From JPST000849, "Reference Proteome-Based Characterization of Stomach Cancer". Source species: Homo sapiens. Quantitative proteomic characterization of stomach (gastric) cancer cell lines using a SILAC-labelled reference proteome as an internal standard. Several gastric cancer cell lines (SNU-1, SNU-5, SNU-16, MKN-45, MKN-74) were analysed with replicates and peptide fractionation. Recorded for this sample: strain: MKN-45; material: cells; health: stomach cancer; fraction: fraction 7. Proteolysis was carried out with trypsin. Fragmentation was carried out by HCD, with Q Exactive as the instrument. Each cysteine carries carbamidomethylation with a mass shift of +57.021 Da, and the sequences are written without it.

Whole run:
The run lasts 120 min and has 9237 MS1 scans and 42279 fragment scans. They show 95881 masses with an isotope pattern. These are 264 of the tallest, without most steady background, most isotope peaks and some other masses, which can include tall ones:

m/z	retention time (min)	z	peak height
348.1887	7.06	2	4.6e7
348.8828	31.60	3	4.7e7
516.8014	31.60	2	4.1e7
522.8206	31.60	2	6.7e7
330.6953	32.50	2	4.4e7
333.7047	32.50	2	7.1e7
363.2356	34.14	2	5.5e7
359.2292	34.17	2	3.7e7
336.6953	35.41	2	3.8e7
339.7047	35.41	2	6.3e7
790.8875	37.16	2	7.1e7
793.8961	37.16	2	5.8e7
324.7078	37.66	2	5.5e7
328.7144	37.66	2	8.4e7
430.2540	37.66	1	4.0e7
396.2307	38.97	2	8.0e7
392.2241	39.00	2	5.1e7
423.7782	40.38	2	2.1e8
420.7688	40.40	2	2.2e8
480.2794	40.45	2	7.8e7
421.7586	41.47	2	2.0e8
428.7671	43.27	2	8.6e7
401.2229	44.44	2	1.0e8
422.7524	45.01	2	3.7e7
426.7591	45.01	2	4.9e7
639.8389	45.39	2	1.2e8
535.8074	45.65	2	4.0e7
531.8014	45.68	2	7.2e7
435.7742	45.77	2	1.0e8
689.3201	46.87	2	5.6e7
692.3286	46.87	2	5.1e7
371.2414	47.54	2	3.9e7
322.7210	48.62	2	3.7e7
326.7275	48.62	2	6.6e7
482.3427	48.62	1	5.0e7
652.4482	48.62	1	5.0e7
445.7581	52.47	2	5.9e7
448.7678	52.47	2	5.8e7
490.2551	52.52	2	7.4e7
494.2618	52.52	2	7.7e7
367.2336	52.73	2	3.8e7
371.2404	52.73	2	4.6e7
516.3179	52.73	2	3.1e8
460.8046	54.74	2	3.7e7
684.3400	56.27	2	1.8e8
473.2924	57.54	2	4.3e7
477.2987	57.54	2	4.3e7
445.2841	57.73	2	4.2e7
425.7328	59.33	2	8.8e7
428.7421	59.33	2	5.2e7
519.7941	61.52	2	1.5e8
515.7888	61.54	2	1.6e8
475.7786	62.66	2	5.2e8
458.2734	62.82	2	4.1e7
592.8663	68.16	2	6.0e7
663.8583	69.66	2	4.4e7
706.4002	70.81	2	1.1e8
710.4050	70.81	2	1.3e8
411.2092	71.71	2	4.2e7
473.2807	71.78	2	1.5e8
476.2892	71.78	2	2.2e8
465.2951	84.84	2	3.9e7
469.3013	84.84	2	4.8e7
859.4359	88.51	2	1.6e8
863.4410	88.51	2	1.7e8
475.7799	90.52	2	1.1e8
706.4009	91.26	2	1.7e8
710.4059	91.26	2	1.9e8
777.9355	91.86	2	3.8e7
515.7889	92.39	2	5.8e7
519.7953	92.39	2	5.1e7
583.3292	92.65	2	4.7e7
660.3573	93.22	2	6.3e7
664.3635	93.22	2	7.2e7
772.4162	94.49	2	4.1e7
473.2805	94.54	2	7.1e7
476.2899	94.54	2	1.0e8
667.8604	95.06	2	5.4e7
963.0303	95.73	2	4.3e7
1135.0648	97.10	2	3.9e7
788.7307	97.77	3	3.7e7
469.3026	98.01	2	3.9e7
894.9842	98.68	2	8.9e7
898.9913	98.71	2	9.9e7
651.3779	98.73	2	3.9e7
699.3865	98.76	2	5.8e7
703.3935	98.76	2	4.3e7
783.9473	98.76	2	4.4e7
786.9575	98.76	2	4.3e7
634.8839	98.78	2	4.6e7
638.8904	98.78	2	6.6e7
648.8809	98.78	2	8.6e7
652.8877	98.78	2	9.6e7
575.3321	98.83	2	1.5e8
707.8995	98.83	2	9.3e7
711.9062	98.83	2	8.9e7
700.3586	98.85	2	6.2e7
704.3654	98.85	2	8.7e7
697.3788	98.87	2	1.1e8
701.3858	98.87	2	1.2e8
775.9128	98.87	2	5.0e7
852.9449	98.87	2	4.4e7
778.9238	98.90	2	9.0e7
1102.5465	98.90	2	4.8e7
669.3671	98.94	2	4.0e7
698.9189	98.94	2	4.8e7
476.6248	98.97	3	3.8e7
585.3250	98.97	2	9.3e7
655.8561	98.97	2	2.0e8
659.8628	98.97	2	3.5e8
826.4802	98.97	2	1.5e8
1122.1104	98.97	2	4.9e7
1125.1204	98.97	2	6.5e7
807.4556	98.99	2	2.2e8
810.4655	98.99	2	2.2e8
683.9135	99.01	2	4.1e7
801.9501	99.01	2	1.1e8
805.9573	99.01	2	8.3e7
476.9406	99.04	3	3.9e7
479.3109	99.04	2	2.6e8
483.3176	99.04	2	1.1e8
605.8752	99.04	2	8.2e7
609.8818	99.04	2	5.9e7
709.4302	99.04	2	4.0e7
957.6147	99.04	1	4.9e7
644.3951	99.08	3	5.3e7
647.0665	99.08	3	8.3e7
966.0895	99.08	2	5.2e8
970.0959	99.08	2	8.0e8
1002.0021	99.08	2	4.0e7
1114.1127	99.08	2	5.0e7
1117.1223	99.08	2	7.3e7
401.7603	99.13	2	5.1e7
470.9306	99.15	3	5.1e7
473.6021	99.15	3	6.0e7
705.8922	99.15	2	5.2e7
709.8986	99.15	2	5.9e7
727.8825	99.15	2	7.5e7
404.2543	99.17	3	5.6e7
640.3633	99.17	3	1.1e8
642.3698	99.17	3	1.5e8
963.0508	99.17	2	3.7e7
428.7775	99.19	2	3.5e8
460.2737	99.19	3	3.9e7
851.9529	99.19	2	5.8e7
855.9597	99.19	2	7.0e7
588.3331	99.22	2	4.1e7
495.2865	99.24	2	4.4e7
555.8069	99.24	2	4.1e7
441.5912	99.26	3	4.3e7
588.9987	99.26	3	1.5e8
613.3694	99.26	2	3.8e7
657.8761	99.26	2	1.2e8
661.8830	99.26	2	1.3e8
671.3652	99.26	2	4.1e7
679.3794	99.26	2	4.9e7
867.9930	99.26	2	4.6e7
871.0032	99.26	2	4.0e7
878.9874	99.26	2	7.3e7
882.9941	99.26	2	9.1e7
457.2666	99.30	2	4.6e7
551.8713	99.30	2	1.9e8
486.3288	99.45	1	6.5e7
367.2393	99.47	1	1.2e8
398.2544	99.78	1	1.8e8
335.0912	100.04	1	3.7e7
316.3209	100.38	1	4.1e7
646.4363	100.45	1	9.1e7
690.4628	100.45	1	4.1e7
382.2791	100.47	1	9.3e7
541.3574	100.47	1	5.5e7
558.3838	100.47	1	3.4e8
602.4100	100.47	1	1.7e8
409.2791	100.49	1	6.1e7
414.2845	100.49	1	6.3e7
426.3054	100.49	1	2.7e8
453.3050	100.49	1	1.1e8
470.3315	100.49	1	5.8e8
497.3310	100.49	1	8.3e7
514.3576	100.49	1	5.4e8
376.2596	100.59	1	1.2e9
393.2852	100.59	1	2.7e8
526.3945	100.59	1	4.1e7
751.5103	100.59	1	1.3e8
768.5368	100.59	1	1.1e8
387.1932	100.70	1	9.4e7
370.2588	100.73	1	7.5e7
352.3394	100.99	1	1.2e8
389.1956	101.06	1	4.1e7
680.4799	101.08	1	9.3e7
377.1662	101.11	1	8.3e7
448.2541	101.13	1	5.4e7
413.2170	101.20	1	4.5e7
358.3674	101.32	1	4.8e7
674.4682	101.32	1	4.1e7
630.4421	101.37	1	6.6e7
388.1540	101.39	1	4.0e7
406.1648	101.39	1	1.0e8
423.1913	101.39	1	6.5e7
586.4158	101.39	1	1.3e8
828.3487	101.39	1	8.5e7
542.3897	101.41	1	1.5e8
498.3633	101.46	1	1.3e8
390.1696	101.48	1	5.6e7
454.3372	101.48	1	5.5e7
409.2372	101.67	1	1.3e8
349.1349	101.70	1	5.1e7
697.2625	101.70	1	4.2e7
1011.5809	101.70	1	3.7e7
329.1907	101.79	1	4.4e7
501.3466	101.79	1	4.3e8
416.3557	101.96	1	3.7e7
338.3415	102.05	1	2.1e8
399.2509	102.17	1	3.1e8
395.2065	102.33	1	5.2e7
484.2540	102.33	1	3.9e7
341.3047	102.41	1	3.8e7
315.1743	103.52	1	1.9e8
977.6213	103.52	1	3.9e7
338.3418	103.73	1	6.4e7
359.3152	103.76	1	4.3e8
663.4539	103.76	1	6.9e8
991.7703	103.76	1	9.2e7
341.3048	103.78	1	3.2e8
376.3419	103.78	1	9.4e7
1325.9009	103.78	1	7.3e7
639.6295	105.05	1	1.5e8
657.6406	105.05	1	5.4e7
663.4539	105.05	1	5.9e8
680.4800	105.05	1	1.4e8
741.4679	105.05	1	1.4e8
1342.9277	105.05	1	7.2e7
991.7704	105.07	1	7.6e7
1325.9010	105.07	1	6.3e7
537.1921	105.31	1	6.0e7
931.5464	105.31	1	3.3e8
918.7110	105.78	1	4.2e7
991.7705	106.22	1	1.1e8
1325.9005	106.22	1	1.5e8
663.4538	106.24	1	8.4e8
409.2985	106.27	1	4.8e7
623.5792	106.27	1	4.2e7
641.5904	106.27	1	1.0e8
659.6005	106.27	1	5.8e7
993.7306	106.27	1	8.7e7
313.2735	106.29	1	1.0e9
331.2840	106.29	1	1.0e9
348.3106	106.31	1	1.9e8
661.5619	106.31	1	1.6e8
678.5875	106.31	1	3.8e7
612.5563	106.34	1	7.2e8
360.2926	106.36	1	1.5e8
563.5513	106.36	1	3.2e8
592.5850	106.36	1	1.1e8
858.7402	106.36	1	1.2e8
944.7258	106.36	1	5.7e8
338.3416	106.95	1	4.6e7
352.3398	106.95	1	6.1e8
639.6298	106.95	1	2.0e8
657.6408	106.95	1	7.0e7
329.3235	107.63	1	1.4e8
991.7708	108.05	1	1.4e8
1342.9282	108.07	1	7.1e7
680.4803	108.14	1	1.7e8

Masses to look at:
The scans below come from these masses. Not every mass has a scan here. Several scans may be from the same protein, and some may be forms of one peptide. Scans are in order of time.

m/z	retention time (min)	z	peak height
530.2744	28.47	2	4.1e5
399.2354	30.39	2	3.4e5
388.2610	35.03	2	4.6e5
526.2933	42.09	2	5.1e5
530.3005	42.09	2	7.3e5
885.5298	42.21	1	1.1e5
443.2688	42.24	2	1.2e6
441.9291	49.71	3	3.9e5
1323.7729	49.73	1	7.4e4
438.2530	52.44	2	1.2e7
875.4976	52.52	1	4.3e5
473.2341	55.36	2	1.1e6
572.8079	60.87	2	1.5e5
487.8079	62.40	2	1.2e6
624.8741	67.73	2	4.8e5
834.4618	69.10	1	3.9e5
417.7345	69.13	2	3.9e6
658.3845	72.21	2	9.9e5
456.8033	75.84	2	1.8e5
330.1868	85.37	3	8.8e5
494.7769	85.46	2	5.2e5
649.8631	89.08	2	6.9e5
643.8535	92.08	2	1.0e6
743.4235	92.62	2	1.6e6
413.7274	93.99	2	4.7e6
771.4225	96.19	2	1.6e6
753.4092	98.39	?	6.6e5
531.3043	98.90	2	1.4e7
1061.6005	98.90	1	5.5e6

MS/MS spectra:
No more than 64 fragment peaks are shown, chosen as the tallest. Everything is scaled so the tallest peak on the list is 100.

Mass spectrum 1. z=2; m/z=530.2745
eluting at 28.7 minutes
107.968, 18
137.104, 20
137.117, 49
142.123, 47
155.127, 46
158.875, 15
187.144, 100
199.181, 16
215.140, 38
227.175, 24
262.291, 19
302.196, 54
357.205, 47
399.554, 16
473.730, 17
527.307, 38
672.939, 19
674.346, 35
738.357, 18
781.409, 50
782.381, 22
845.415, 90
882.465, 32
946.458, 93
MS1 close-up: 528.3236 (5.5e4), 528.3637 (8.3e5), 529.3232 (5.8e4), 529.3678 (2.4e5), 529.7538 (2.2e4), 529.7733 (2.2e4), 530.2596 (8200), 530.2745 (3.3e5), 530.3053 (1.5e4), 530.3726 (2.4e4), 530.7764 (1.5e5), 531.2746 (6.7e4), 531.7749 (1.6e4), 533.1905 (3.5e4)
Interpreted peaks:
155.127 → y1
357.205 → y3
527.307 → y5
674.346 → y6
845.415 → y8
946.458 → y9
473.730 → y9++
215.140 → b2
137.117 → y1-H2O
781.409 → y8-CH4SO
882.465 → y9-CH4SO
187.144 → a2
Shortlist:
* ITGNM(ox)GLAMK(+8), probability 99%
Protein: Sterol carrier protein 2 (SCP2, P22307)

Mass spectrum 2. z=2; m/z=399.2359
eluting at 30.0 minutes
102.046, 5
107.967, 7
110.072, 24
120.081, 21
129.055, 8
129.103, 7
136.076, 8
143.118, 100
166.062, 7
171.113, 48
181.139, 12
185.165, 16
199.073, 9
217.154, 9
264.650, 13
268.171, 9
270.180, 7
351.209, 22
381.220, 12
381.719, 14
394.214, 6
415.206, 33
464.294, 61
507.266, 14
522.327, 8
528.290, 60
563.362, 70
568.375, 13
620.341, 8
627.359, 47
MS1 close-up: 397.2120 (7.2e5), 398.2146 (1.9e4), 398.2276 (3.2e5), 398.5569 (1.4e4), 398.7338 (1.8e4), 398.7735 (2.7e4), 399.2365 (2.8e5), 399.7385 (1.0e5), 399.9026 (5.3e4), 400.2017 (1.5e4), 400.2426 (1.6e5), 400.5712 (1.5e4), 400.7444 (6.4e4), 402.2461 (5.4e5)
Interpreted peaks:
181.139 → y1
268.171 → y2
415.206 → y3
528.290 → y4
264.650 → y4++
627.359 → y5
171.113 → b2
270.180 → b3
351.209 → y3-CH4SO
464.294 → y4-CH4SO
563.362 → y5-CH4SO
143.118 → a2
Shortlist:
* GLVLM(ox)SR(+6), probability 99%
Protein: Calnexin (CANX, P27824)

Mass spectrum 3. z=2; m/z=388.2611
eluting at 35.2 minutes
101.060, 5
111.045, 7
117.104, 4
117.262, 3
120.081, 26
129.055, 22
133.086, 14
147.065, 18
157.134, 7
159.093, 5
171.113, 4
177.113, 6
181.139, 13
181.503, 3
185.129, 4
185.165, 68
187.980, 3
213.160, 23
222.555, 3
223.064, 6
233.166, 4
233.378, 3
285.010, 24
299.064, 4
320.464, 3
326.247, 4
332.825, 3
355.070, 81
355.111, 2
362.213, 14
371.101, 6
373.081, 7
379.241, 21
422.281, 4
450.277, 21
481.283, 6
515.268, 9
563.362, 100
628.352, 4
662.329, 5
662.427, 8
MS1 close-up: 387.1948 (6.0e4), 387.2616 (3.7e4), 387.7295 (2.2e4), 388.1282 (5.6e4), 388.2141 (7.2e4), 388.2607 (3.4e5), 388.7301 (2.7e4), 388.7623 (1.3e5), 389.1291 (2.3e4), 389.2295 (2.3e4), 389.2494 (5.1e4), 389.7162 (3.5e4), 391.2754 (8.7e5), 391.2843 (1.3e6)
Interpreted peaks:
181.139 → y1
379.241 → y3
450.277 → y4
563.362 → y5
662.427 → y6
213.160 → b2
326.247 → b3
362.213 → y3-NH3
185.165 → a2
157.134 → int LA-CO
185.129 → int LA
Shortlist:
* IVLATPR(+6), probability 99%
Protein: Mis18-binding protein 1 (MIS18BP1, Q6P0N0)

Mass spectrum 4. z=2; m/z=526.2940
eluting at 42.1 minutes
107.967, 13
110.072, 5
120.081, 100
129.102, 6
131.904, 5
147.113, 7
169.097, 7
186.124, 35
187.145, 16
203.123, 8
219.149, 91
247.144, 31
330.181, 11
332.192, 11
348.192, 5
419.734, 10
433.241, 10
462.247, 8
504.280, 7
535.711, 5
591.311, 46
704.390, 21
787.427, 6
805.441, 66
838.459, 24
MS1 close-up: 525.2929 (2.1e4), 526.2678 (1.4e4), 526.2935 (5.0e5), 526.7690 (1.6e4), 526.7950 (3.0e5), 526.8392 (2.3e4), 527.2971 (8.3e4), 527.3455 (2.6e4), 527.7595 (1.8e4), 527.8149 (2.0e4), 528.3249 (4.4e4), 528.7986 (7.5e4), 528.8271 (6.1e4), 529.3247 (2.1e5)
Interpreted peaks:
147.113 → y1
332.192 → y3
433.241 → y4
504.280 → y5
591.311 → y6
704.390 → y7
805.441 → y8
247.144 → b2
348.192 → b3
129.102 → y1-H2O
787.427 → y8-H2O
330.181 → b3-H2O
219.149 → a2
120.081 → immonium F
Shortlist:
* FVTLSATNAK, probability 99%
Protein: ATPase WRNIP1 (WRNIP1, Q96S55)

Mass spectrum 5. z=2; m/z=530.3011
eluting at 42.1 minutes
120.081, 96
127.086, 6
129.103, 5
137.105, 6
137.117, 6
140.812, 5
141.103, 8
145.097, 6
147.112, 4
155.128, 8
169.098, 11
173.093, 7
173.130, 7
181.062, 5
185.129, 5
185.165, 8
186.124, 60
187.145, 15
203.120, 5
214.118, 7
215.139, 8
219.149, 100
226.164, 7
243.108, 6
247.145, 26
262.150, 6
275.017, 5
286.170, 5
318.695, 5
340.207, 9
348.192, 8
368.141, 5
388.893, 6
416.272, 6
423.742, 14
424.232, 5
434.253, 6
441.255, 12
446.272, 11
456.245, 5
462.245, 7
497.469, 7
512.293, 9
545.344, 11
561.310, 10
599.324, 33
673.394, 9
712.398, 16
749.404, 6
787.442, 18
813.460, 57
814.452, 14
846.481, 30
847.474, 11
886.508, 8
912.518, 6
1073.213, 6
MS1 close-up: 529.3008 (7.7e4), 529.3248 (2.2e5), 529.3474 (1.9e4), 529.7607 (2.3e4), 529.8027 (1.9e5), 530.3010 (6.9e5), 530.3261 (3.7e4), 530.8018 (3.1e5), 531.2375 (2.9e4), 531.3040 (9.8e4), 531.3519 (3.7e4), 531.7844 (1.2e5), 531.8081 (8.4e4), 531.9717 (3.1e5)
Against scan 4, the neutral mass is about 8.01 Da heavier. Recurring here: that scan's b2 and b3. Moved by the same mass: that scan's y1 to 155.128, y3 to 340.207, y4 to 441.255, y5 to 512.293, y6 to 599.324.
Interpreted peaks:
155.128 → y1
226.164 → y2
340.207 → y3
441.255 → y4
512.293 → y5
599.324 → y6
813.460 → y8
912.518 → y9
247.145 → b2
348.192 → b3
137.117 → y1-H2O
424.232 → y4-NH3
219.149 → a2
145.097 → int AT-CO
173.093 → int AT
187.145 → int TL-CO
215.139 → int TL
120.081 → immonium F
Shortlist:
* FVTLSATNAK(+8), probability 99%
Protein: ATPase WRNIP1 (WRNIP1, Q96S55)

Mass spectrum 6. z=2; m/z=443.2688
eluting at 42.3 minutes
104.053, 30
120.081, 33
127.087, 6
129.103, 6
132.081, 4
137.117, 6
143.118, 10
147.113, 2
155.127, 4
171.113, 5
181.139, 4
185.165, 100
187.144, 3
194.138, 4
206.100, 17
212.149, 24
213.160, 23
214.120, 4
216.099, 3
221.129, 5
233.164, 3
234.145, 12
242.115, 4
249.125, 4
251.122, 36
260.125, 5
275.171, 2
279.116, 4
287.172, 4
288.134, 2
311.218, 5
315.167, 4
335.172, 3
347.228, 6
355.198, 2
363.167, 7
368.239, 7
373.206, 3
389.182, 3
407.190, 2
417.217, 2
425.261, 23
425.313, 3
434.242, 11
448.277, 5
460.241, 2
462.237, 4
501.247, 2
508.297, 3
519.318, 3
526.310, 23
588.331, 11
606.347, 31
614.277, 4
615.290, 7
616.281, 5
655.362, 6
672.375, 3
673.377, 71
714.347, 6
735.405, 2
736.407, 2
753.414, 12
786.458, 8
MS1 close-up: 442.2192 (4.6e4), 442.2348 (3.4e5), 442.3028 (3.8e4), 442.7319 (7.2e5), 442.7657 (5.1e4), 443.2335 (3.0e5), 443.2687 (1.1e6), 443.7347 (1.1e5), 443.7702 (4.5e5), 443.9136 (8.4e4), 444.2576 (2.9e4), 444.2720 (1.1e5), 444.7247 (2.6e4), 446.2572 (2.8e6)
Interpreted peaks:
155.127 → y1
212.149 → y2
311.218 → y3
368.239 → y4
425.261 → y5
526.310 → y6
673.377 → y7
786.458 → y8
213.160 → b2
137.117 → y1-H2O
194.138 → y2-H2O
508.297 → y6-H2O
655.362 → y7-H2O
185.165 → a2
214.120 → int GGV
216.099 → int TGG
221.129 → int FT-CO
249.125 → int FT
315.167 → int TGGV
363.167 → int FTGG
120.081 → immonium F
Shortlist:
* VIFTGGVGK(+8), probability 99%
Protein: Choline/ethanolaminephosphotransferase 1 (CEPT1, Q9Y6K0)

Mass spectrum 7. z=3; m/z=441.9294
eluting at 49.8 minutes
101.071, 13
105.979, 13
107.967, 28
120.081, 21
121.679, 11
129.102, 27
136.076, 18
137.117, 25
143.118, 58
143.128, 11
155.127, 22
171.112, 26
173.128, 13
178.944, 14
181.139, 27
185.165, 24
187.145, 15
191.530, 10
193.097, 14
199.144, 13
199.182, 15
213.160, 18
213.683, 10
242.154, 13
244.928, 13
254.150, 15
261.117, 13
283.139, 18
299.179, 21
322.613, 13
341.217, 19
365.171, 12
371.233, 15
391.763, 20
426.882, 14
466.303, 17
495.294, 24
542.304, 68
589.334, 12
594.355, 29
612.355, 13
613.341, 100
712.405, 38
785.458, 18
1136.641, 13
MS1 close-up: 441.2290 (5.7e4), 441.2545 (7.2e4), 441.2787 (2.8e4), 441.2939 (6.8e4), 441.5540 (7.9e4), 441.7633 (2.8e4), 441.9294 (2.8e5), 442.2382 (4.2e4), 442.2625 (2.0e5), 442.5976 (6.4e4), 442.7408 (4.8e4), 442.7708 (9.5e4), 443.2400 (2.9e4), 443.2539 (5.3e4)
Interpreted peaks:
155.127 → y1
242.154 → y2
299.179 → y3
542.304 → y6
613.341 → y7
712.405 → y8
213.160 → b2
341.217 → b3
137.117 → y1-H2O
495.294 → b5-H2O
594.355 → b6-H2O
185.165 → a2
101.071 → immonium Q
Shortlist:
* VLQATVVAVGSGSK(+8), probability 99%
Protein: 10 kDa heat shock protein, mitochondrial (HSPE1, P61604)

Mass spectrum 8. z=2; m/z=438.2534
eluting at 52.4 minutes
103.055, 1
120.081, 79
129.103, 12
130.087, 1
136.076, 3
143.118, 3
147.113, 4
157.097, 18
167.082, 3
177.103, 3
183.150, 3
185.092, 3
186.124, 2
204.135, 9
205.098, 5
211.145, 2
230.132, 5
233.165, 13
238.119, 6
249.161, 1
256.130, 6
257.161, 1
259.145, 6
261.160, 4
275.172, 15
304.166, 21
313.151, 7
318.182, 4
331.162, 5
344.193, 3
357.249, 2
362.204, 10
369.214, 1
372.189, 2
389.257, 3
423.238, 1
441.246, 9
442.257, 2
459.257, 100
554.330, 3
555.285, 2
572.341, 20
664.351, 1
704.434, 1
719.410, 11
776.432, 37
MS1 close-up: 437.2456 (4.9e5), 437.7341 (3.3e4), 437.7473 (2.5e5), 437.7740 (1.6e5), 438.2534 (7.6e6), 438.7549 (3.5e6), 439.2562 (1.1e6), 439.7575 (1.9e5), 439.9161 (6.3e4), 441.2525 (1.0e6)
Interpreted peaks:
147.113 → y1
204.135 → y2
275.172 → y3
362.204 → y4
459.257 → y5
230.132 → y5++
572.341 → y6
719.410 → y7
776.432 → y8
157.097 → b2
304.166 → b3
130.087 → y1-NH3
186.124 → y2-H2O
257.161 → y3-H2O
344.193 → y4-H2O
441.246 → y5-H2O
554.330 → y6-H2O
129.103 → a2
167.082 → int PS-H2O
177.103 → int GF-CO
183.150 → int LP-CO
185.092 → int PS
205.098 → int GF
211.145 → int LP
233.165 → int FL-CO
238.119 → int PSA-H2O
256.130 → int PSA
261.160 → int FL
313.151 → int PSAG
318.182 → int GFL
369.214 → int LPSA
120.081 → immonium F
Shortlist:
* VGFLPSAGK, probability 99%
Protein: Acylamino-acid-releasing enzyme (APEH, P13798)

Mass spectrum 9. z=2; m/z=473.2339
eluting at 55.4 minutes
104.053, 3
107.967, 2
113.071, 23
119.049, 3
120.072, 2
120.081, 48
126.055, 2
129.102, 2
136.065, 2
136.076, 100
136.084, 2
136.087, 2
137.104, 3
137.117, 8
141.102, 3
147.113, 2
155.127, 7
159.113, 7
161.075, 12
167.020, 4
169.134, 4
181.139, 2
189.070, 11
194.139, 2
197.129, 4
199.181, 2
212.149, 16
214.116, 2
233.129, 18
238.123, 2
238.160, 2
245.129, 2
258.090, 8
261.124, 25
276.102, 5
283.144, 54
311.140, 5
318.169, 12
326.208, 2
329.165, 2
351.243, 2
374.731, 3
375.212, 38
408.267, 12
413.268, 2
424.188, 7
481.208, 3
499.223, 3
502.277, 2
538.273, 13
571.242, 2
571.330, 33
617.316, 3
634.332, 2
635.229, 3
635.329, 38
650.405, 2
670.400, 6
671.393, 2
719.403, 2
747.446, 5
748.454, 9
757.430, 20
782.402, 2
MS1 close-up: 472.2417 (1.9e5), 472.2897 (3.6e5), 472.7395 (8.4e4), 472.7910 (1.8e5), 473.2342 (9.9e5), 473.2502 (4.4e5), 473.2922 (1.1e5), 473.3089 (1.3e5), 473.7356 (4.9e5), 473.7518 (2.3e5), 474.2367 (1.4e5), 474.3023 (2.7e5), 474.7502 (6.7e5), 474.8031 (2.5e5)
Interpreted peaks:
155.127 → y1
212.149 → y2
375.212 → y3
538.273 → y4
635.329 → y5
318.169 → y5++
782.402 → y6
311.140 → b2
137.117 → y1-H2O
194.139 → y2-H2O
283.144 → a2
233.129 → int PY-CO
245.129 → int FP
261.124 → int PY
424.188 → int PYY
481.208 → int PYYG
120.081 → immonium F
136.076 → immonium Y
Shortlist:
* YFPYYGK(+8), probability 99%
Protein: Sodium/potassium-transporting ATPase subunit beta-3 (ATP1B3, P54709) (or a close relative)

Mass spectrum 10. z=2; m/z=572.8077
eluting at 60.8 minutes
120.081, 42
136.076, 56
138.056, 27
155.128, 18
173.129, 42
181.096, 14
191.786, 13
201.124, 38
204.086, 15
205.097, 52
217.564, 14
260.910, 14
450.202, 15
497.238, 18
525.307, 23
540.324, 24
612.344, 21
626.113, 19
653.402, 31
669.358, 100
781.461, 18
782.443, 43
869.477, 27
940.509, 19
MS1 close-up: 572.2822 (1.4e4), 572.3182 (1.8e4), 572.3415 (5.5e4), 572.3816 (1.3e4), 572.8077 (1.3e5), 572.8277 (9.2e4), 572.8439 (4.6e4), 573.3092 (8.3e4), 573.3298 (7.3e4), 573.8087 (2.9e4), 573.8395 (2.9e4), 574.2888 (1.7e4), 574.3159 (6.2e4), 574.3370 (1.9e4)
Interpreted peaks:
525.307 → y5
612.344 → y6
669.358 → y7
782.443 → y8
869.477 → y9
940.509 → y10
205.097 → b2
173.129 → int SL-CO
201.124 → int SL
120.081 → immonium F
Shortlist:
* FGASLGSLSSGR(+6), probability 99%
Protein: Peroxisomal acyl-coenzyme A oxidase 3 (ACOX3, O15254)

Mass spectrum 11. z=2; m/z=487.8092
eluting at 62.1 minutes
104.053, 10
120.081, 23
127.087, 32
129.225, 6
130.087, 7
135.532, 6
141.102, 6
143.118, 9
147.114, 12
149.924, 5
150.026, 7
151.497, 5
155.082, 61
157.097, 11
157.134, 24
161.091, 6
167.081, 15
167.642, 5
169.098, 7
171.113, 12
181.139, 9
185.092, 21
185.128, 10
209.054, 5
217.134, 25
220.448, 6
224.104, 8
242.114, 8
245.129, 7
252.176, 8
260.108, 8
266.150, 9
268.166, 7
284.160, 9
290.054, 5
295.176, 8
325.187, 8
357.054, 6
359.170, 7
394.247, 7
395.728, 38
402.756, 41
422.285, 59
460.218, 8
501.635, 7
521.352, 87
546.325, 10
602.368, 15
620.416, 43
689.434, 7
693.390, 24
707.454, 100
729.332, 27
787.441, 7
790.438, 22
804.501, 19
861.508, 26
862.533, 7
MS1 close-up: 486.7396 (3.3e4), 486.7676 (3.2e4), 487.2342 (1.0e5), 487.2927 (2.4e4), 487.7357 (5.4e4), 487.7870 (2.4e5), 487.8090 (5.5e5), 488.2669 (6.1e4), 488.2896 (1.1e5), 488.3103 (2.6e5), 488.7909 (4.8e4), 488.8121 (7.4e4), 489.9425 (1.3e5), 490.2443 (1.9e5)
Interpreted peaks:
181.139 → y1
252.176 → y2
422.285 → y4
521.352 → y5
620.416 → y6
707.454 → y7
804.501 → y8
402.756 → y8++
171.113 → b2
268.166 → b3
689.434 → y7-H2O
394.247 → y8-NH3++
143.118 → a2
127.087 → int GP-CO
155.082 → int GP
157.097 → int VG
157.134 → int LA-CO
167.081 → int PS-H2O
185.092 → int PS
185.128 → int LA
224.104 → int GPS-H2O
242.114 → int GPS
266.150 → int PSV-H2O
284.160 → int PSV
Shortlist:
* LGPSVVGLAR(+6), probability 99%
Protein: Protein RRP5 homolog (PDCD11, Q14690)

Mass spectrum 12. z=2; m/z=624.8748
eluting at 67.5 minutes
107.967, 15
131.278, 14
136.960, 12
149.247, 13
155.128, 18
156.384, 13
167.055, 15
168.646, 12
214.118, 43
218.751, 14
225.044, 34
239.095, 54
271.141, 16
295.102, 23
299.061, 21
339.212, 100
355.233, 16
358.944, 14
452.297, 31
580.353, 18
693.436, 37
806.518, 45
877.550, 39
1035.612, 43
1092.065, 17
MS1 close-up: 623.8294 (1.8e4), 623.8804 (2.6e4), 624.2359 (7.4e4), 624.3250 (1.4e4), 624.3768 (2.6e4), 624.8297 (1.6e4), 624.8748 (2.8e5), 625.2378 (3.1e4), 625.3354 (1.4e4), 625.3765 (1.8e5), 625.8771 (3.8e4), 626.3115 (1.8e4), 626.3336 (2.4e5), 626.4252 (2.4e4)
Interpreted peaks:
155.128 → y1
339.212 → y3
452.297 → y4
580.353 → y5
693.436 → y6
806.518 → y7
877.550 → y8
1035.612 → y10
214.118 → b2
271.141 → b3
355.233 → int IIQ
Shortlist:
* VNGTAIIQLPSK(+8), probability 99%
Protein: Large ribosomal subunit protein uL2m (MRPL2, Q5T653)

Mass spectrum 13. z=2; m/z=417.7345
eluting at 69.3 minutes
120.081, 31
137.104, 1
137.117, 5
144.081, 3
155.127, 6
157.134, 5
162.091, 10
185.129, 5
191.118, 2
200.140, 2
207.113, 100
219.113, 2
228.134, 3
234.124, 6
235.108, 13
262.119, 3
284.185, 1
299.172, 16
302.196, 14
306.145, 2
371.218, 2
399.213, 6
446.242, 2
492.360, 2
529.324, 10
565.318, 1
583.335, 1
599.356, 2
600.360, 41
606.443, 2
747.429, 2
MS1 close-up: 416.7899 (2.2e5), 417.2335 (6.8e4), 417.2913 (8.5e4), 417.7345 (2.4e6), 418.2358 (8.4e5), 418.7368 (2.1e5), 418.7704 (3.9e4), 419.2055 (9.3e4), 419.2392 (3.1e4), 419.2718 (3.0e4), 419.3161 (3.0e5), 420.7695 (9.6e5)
Interpreted peaks:
155.127 → y1
302.196 → y2
529.324 → y4
600.360 → y5
747.429 → y6
235.108 → b2
306.145 → b3
137.117 → y1-H2O
284.185 → y2-H2O
399.213 → y3-NH3
583.335 → y5-NH3
207.113 → a2
157.134 → int AI-CO
185.129 → int AI
191.118 → int FA-CO
200.140 → int IN-CO
219.113 → int FA
228.134 → int IN
234.124 → int NF-CO
262.119 → int NF
299.172 → int AIN
446.242 → int FAIN
120.081 → immonium F
Shortlist:
* SFAINFK(+8), probability 99%
Protein: Galectin-4 (LGALS4, P56470)

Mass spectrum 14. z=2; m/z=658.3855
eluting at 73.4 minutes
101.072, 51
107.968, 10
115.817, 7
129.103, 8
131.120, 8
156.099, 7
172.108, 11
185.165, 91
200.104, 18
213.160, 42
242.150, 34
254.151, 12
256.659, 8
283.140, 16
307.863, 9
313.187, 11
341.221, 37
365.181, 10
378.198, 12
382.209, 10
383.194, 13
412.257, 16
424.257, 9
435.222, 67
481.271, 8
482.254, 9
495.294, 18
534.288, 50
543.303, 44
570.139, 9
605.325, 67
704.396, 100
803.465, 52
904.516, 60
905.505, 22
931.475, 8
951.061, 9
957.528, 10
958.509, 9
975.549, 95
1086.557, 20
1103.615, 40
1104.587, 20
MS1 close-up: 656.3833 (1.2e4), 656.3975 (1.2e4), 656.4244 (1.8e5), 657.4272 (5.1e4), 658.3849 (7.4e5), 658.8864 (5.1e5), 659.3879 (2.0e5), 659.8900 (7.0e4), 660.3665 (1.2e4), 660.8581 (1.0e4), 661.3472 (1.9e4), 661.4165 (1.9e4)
Compared with scan 7, this peptide measures about 8.01 Da lighter. The peaks in common include that scan's b2 and b3. Shifted by that mass: that scan's y6 to 534.288, y7 to 605.325, y8 to 704.396.
Interpreted peaks:
378.198 → y4
435.222 → y5
534.288 → y6
605.325 → y7
704.396 → y8
803.465 → y9
904.516 → y10
975.549 → y11
1103.615 → y12
213.160 → b2
341.221 → b3
412.257 → b4
129.103 → y1-H2O
957.528 → y11-H2O
958.509 → y11-NH3
543.303 → y12-H2O++
495.294 → b5-H2O
185.165 → a2
172.108 → int QA-CO
200.104 → int QA
242.150 → int LQ
313.187 → int LQA
101.072 → immonium Q
Shortlist:
* VLQATVVAVGSGSK, probability 99%
Protein: 10 kDa heat shock protein, mitochondrial (HSPE1, P61604)

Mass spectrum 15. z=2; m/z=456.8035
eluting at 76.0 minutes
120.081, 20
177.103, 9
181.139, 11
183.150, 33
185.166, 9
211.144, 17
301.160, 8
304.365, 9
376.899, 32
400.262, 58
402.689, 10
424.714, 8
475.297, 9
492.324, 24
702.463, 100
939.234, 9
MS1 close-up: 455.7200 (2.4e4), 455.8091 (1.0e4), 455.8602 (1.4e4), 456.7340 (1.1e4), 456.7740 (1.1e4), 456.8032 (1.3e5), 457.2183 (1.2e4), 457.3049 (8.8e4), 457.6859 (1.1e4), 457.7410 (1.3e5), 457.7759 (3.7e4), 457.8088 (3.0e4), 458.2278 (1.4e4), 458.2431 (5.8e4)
Interpreted peaks:
181.139 → y1
492.324 → y4
702.463 → y6
400.262 → y7++
211.144 → b2
475.297 → y4-NH3
183.150 → a2
Shortlist:
* LPPLPTIR(+6), probability 99%
Protein: Dimethyladenosine transferase 1, mitochondrial (TFB1M, Q8WVM0)

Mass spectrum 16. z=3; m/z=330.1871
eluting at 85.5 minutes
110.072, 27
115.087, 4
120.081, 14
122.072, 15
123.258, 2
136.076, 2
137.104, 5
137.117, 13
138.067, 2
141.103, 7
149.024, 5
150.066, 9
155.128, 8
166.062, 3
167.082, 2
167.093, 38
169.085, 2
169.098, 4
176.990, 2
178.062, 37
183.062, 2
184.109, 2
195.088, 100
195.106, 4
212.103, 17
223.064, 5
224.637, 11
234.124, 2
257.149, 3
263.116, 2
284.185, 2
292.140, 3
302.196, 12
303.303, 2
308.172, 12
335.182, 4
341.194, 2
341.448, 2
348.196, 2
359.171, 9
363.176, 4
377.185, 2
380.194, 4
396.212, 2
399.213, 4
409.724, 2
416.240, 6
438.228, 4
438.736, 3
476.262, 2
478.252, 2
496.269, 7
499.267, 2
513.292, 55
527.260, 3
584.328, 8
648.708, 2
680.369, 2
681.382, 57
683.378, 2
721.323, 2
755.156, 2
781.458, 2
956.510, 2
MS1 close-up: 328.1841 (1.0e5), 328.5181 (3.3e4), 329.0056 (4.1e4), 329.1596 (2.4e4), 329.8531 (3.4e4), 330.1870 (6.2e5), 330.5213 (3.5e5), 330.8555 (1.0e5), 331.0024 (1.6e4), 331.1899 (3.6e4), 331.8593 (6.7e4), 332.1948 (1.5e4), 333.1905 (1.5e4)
Interpreted peaks:
155.128 → y1
302.196 → y2
416.240 → y3
513.292 → y4
257.149 → y4++
584.328 → y5
681.382 → y6
341.194 → y6++
409.724 → y7++
308.172 → b3
476.262 → b5
137.117 → y1-H2O
284.185 → y2-H2O
399.213 → y3-NH3
496.269 → y4-NH3
292.140 → int GHP
359.171 → int PNF
363.176 → int GHPA
380.194 → int PAPN
527.260 → int PAPNF
110.072 → immonium H
120.081 → immonium F
Shortlist:
* IGHPAPNFK(+8), probability 99%
Protein: Peroxiredoxin-1 (PRDX1, Q06830)

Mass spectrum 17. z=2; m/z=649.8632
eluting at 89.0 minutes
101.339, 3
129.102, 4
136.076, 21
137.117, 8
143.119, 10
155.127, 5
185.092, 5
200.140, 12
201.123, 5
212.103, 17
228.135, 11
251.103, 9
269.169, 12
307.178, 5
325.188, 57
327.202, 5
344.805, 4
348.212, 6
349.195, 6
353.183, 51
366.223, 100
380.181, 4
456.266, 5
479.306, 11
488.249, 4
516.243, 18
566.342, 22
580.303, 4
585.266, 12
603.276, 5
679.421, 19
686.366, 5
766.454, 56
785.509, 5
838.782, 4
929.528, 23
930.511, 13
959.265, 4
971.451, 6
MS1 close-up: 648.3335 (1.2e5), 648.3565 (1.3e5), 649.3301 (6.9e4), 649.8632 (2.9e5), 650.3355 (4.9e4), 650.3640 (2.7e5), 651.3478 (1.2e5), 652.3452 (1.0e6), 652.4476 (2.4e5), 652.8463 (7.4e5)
Interpreted peaks:
155.127 → y1
269.169 → y2
366.223 → y3
479.306 → y4
566.342 → y5
679.421 → y6
766.454 → y7
929.528 → y8
137.117 → y1-H2O
348.212 → y3-H2O
349.195 → y3-NH3
456.266 → y8-H2O++
353.183 → b4-NH3
516.243 → b5-NH3
603.276 → b6-NH3
201.123 → int SI
212.103 → int PN
251.103 → int YS
325.188 → int LPN
136.076 → immonium Y
Shortlist:
* QAGLYSISLPNK(+8), probability 99%
Protein: Very-long-chain (3R)-3-hydroxyacyl-CoA dehydratase 2 (HACD2, Q6Y1H2)

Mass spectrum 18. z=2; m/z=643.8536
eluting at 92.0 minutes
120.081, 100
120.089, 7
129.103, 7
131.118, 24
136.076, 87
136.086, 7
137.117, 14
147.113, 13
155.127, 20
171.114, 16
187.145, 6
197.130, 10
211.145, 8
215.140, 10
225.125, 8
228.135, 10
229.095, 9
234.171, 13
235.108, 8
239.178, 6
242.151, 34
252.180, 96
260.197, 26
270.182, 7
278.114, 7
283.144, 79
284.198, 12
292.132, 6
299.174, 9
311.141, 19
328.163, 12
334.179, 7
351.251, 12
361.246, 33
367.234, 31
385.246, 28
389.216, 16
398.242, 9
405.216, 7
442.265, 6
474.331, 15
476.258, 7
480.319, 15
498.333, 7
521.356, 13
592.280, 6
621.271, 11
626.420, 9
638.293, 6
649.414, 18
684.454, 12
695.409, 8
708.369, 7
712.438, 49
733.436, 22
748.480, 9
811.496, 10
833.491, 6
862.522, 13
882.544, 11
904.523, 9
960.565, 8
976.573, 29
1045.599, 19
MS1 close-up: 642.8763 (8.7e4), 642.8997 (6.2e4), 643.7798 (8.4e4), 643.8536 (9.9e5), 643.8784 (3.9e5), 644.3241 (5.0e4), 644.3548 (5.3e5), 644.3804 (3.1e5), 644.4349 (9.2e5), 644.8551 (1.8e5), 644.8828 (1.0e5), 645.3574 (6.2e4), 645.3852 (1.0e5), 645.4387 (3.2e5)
Interpreted peaks:
155.127 → y1
252.180 → y2
351.251 → y3
521.356 → y5
649.414 → y6
748.480 → y7
862.522 → y8
976.573 → y9
311.141 → b2
638.293 → b5
137.117 → y1-H2O
234.171 → y2-H2O
621.271 → b5-NH3
283.144 → a2
171.114 → int GL
197.130 → int VP
228.135 → int VQ
229.095 → int NN
270.182 → int GLV
278.114 → int YN
299.174 → int QGL
328.163 → int NNV
367.234 → int GLVP
398.242 → int VQGL
120.081 → immonium F
136.076 → immonium Y
Shortlist:
* FYNNVQGLVPK(+8), probability 99%
Protein: Protein RRP5 homolog (PDCD11, Q14690)

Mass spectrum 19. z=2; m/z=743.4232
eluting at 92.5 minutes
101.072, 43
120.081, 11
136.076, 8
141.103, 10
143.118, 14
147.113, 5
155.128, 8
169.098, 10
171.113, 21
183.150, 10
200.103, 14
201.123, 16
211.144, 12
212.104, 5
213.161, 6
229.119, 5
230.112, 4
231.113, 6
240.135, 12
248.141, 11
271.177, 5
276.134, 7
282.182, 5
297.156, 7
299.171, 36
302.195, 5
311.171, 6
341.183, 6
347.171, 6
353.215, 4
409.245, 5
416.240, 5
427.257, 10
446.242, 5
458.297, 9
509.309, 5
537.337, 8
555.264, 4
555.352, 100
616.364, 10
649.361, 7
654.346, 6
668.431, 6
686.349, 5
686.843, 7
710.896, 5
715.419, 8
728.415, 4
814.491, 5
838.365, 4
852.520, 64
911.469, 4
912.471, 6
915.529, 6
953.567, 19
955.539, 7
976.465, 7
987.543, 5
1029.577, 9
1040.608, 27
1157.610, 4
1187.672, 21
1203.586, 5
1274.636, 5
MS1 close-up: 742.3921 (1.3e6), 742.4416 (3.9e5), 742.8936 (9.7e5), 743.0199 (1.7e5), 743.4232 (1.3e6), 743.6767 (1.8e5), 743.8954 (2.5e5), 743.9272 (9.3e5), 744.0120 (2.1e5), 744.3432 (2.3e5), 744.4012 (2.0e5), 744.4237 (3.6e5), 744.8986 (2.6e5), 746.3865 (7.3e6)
Interpreted peaks:
147.113 → y1
458.297 → y4
555.352 → y5
668.431 → y6
852.520 → y8
953.567 → y9
1040.608 → y10
1187.672 → y11
171.113 → b2
299.171 → b3
446.242 → b4
537.337 → y5-H2O
649.361 → y12-H2O++
143.118 → a2
271.177 → a3
183.150 → int LP-CO
200.103 → int AQ
201.123 → int SL
211.144 → int LP
248.141 → int QF-CO
276.134 → int QF
347.171 → int AQF
409.245 → int LPPT
101.072 → immonium Q
120.081 → immonium F
Shortlist:
* VAQFSTPSLPPTLK, probability 99%
Protein: Acylamino-acid-releasing enzyme (APEH, P13798)

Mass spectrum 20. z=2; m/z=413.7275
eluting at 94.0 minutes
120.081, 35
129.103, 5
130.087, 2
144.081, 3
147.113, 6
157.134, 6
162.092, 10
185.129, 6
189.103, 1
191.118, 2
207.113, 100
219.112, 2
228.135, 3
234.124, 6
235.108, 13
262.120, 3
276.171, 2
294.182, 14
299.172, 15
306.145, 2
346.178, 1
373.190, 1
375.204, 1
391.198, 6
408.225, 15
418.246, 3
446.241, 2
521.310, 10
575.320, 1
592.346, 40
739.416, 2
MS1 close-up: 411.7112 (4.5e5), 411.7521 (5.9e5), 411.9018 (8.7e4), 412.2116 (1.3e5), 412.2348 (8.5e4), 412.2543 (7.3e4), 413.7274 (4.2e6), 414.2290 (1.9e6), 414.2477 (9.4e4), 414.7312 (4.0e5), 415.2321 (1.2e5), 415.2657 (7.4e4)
Compared with scan 13, the neutral mass is about 8.01 Da lighter. The peaks in common include scan 13's b2 and b3. Moved by the same mass: scan 13's y1 to 147.113, y2 to 294.182, y4 to 521.310, y5 to 592.346, y6 to 739.416.
Interpreted peaks:
147.113 → y1
294.182 → y2
408.225 → y3
521.310 → y4
592.346 → y5
739.416 → y6
235.108 → b2
306.145 → b3
129.103 → y1-H2O
130.087 → y1-NH3
276.171 → y2-H2O
391.198 → y3-NH3
575.320 → y5-NH3
207.113 → a2
157.134 → int AI-CO
185.129 → int AI
191.118 → int FA-CO
219.112 → int FA
228.135 → int IN
234.124 → int NF-CO
262.120 → int NF
299.172 → int AIN
375.204 → int INF
446.241 → int FAIN
120.081 → immonium F
Shortlist:
* SFAINFK, probability 99%
Protein: Galectin-4 (LGALS4, P56470)

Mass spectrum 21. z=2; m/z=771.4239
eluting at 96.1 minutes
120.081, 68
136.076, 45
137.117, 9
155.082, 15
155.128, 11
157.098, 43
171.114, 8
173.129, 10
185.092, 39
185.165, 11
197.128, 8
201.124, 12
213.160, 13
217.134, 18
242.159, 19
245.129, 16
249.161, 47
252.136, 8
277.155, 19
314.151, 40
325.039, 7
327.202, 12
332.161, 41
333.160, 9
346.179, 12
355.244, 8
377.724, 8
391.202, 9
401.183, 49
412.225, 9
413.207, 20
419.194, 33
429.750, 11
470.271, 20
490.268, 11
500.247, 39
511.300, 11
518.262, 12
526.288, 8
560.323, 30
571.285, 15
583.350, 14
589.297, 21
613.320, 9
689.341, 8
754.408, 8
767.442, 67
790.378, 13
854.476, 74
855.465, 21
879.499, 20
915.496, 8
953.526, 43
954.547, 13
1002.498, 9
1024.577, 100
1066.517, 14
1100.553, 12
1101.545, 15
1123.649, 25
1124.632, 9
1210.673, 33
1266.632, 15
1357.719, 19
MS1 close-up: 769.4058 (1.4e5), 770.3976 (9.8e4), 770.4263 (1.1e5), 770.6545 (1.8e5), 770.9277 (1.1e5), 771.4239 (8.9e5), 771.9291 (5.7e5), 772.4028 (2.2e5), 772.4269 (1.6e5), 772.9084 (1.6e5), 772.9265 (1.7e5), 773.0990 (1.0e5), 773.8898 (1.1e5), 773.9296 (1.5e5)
Interpreted peaks:
155.128 → y1
242.159 → y2
355.244 → y3
470.271 → y4
583.350 → y5
767.442 → y7
854.476 → y8
1024.577 → y10
1123.649 → y11
1210.673 → y12
185.092 → b2
332.161 → b3
419.194 → b4
518.262 → b5
589.297 → b6
137.117 → y1-H2O
314.151 → b3-H2O
401.183 → b4-H2O
500.247 → b5-H2O
571.285 → b6-H2O
157.098 → a2
490.268 → a5
171.114 → int VA
173.129 → int SL-CO
201.124 → int SL
217.134 → int PF-CO
245.129 → int PF
413.207 → int PSLD
526.288 → int PSLDL
613.320 → int PSLDLS
120.081 → immonium F
Shortlist:
* SPFSVAVSPSLDLSK(+8), probability 90%
Protein: Filamin-A (FLNA, P21333)

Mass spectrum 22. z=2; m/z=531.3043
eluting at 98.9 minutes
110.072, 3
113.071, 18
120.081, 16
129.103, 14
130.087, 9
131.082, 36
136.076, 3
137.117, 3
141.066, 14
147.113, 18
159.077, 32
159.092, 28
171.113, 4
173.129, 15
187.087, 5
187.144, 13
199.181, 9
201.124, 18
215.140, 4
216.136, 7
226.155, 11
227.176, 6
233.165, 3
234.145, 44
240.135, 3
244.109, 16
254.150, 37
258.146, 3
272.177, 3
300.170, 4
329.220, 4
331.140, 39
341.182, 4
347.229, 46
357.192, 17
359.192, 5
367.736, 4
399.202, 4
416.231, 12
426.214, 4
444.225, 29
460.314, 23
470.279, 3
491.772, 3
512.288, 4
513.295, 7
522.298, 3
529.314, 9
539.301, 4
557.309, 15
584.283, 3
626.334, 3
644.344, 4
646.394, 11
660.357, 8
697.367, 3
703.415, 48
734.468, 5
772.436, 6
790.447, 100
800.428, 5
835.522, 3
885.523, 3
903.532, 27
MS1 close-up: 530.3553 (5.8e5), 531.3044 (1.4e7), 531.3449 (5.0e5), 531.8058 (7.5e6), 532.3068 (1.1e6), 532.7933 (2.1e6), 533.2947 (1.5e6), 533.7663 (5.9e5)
Interpreted peaks:
147.113 → y1
234.145 → y2
347.229 → y3
460.314 → y4
646.394 → y5
703.415 → y6
790.447 → y7
903.532 → y8
159.077 → b2
359.192 → b4
129.103 → y1-H2O
130.087 → y1-NH3
216.136 → y2-H2O
329.220 → y3-H2O
772.436 → y7-H2O
885.523 → y8-H2O
141.066 → b2-H2O
254.150 → b3-H2O
341.182 → b4-H2O
584.283 → b6-H2O
697.367 → b7-H2O
131.082 → a2
522.298 → p-H2O++
173.129 → int LS-CO
187.144 → int TL-CO
199.181 → int IL-CO
201.124 → int LS
215.140 → int TL
227.176 → int IL
240.135 → int LSG-H2O
244.109 → int GW
258.146 → int LSG
272.177 → int WI-CO
300.170 → int WI
331.140 → int SGW
357.192 → int GWI
444.225 → int LSGW
470.279 → int GWIL
159.092 → immonium W
Shortlist:
* GTLSGWILSK, probability 99%
Protein: Calnexin (CANX, P27824)

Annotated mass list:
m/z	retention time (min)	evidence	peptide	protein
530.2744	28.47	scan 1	ITGNM(ox)GLAMK(+8)	SCP2
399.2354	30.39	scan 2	GLVLM(ox)SR(+6)	CANX
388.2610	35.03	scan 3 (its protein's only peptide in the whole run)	IVLATPR(+6)	MIS18BP1 (rests on one peptide)
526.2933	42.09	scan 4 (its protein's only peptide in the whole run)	FVTLSATNAK	WRNIP1 (rests on one peptide)
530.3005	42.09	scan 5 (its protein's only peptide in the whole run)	FVTLSATNAK(+8)	WRNIP1 (rests on one peptide)
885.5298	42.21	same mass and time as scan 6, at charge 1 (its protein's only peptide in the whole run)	VIFTGGVGK(+8)	CEPT1 (rests on one peptide)
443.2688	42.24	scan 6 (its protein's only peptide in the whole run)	VIFTGGVGK(+8)	CEPT1 (rests on one peptide)
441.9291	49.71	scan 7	VLQATVVAVGSGSK(+8)	HSPE1
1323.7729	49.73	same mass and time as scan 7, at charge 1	VLQATVVAVGSGSK(+8)	HSPE1
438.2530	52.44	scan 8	VGFLPSAGK	APEH
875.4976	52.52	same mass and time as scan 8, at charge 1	VGFLPSAGK	APEH
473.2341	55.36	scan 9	YFPYYGK(+8)	ATP1B3 (or a close relative)
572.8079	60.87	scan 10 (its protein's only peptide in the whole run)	FGASLGSLSSGR(+6)	ACOX3 (rests on one peptide)
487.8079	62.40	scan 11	LGPSVVGLAR(+6)	PDCD11
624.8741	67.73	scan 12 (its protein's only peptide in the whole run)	VNGTAIIQLPSK(+8)	MRPL2 (rests on one peptide)
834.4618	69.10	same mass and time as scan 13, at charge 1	SFAINFK(+8)	LGALS4
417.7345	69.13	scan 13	SFAINFK(+8)	LGALS4
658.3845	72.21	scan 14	VLQATVVAVGSGSK	HSPE1
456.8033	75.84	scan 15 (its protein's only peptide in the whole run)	LPPLPTIR(+6)	TFB1M (rests on one peptide)
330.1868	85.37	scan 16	IGHPAPNFK(+8)	PRDX1
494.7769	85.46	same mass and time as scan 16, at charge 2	IGHPAPNFK(+8)	PRDX1
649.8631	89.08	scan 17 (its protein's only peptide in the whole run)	QAGLYSISLPNK(+8)	HACD2 (rests on one peptide)
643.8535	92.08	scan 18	FYNNVQGLVPK(+8)	PDCD11
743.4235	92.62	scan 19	VAQFSTPSLPPTLK	APEH
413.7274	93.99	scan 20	SFAINFK	LGALS4
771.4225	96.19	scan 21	SPFSVAVSPSLDLSK(+8)	FLNA
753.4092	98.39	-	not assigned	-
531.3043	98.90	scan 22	GTLSGWILSK	CANX
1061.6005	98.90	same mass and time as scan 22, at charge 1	GTLSGWILSK	CANX

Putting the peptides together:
- Scans 2 and 22: 2 peptides of Calnexin (CANX, P27824). These scans cover residues 78-87 and 119-125 of its 592 residues.
- Scans 8 and 19: 2 peptides of Acylamino-acid-releasing enzyme (APEH, P13798). These scans cover residues 421-443 of its 732 residues.
- Scans 11 and 18: 2 peptides of Protein RRP5 homolog (PDCD11, Q14690). These scans cover residues 561-571 and 1343-1352 of its 1871 residues.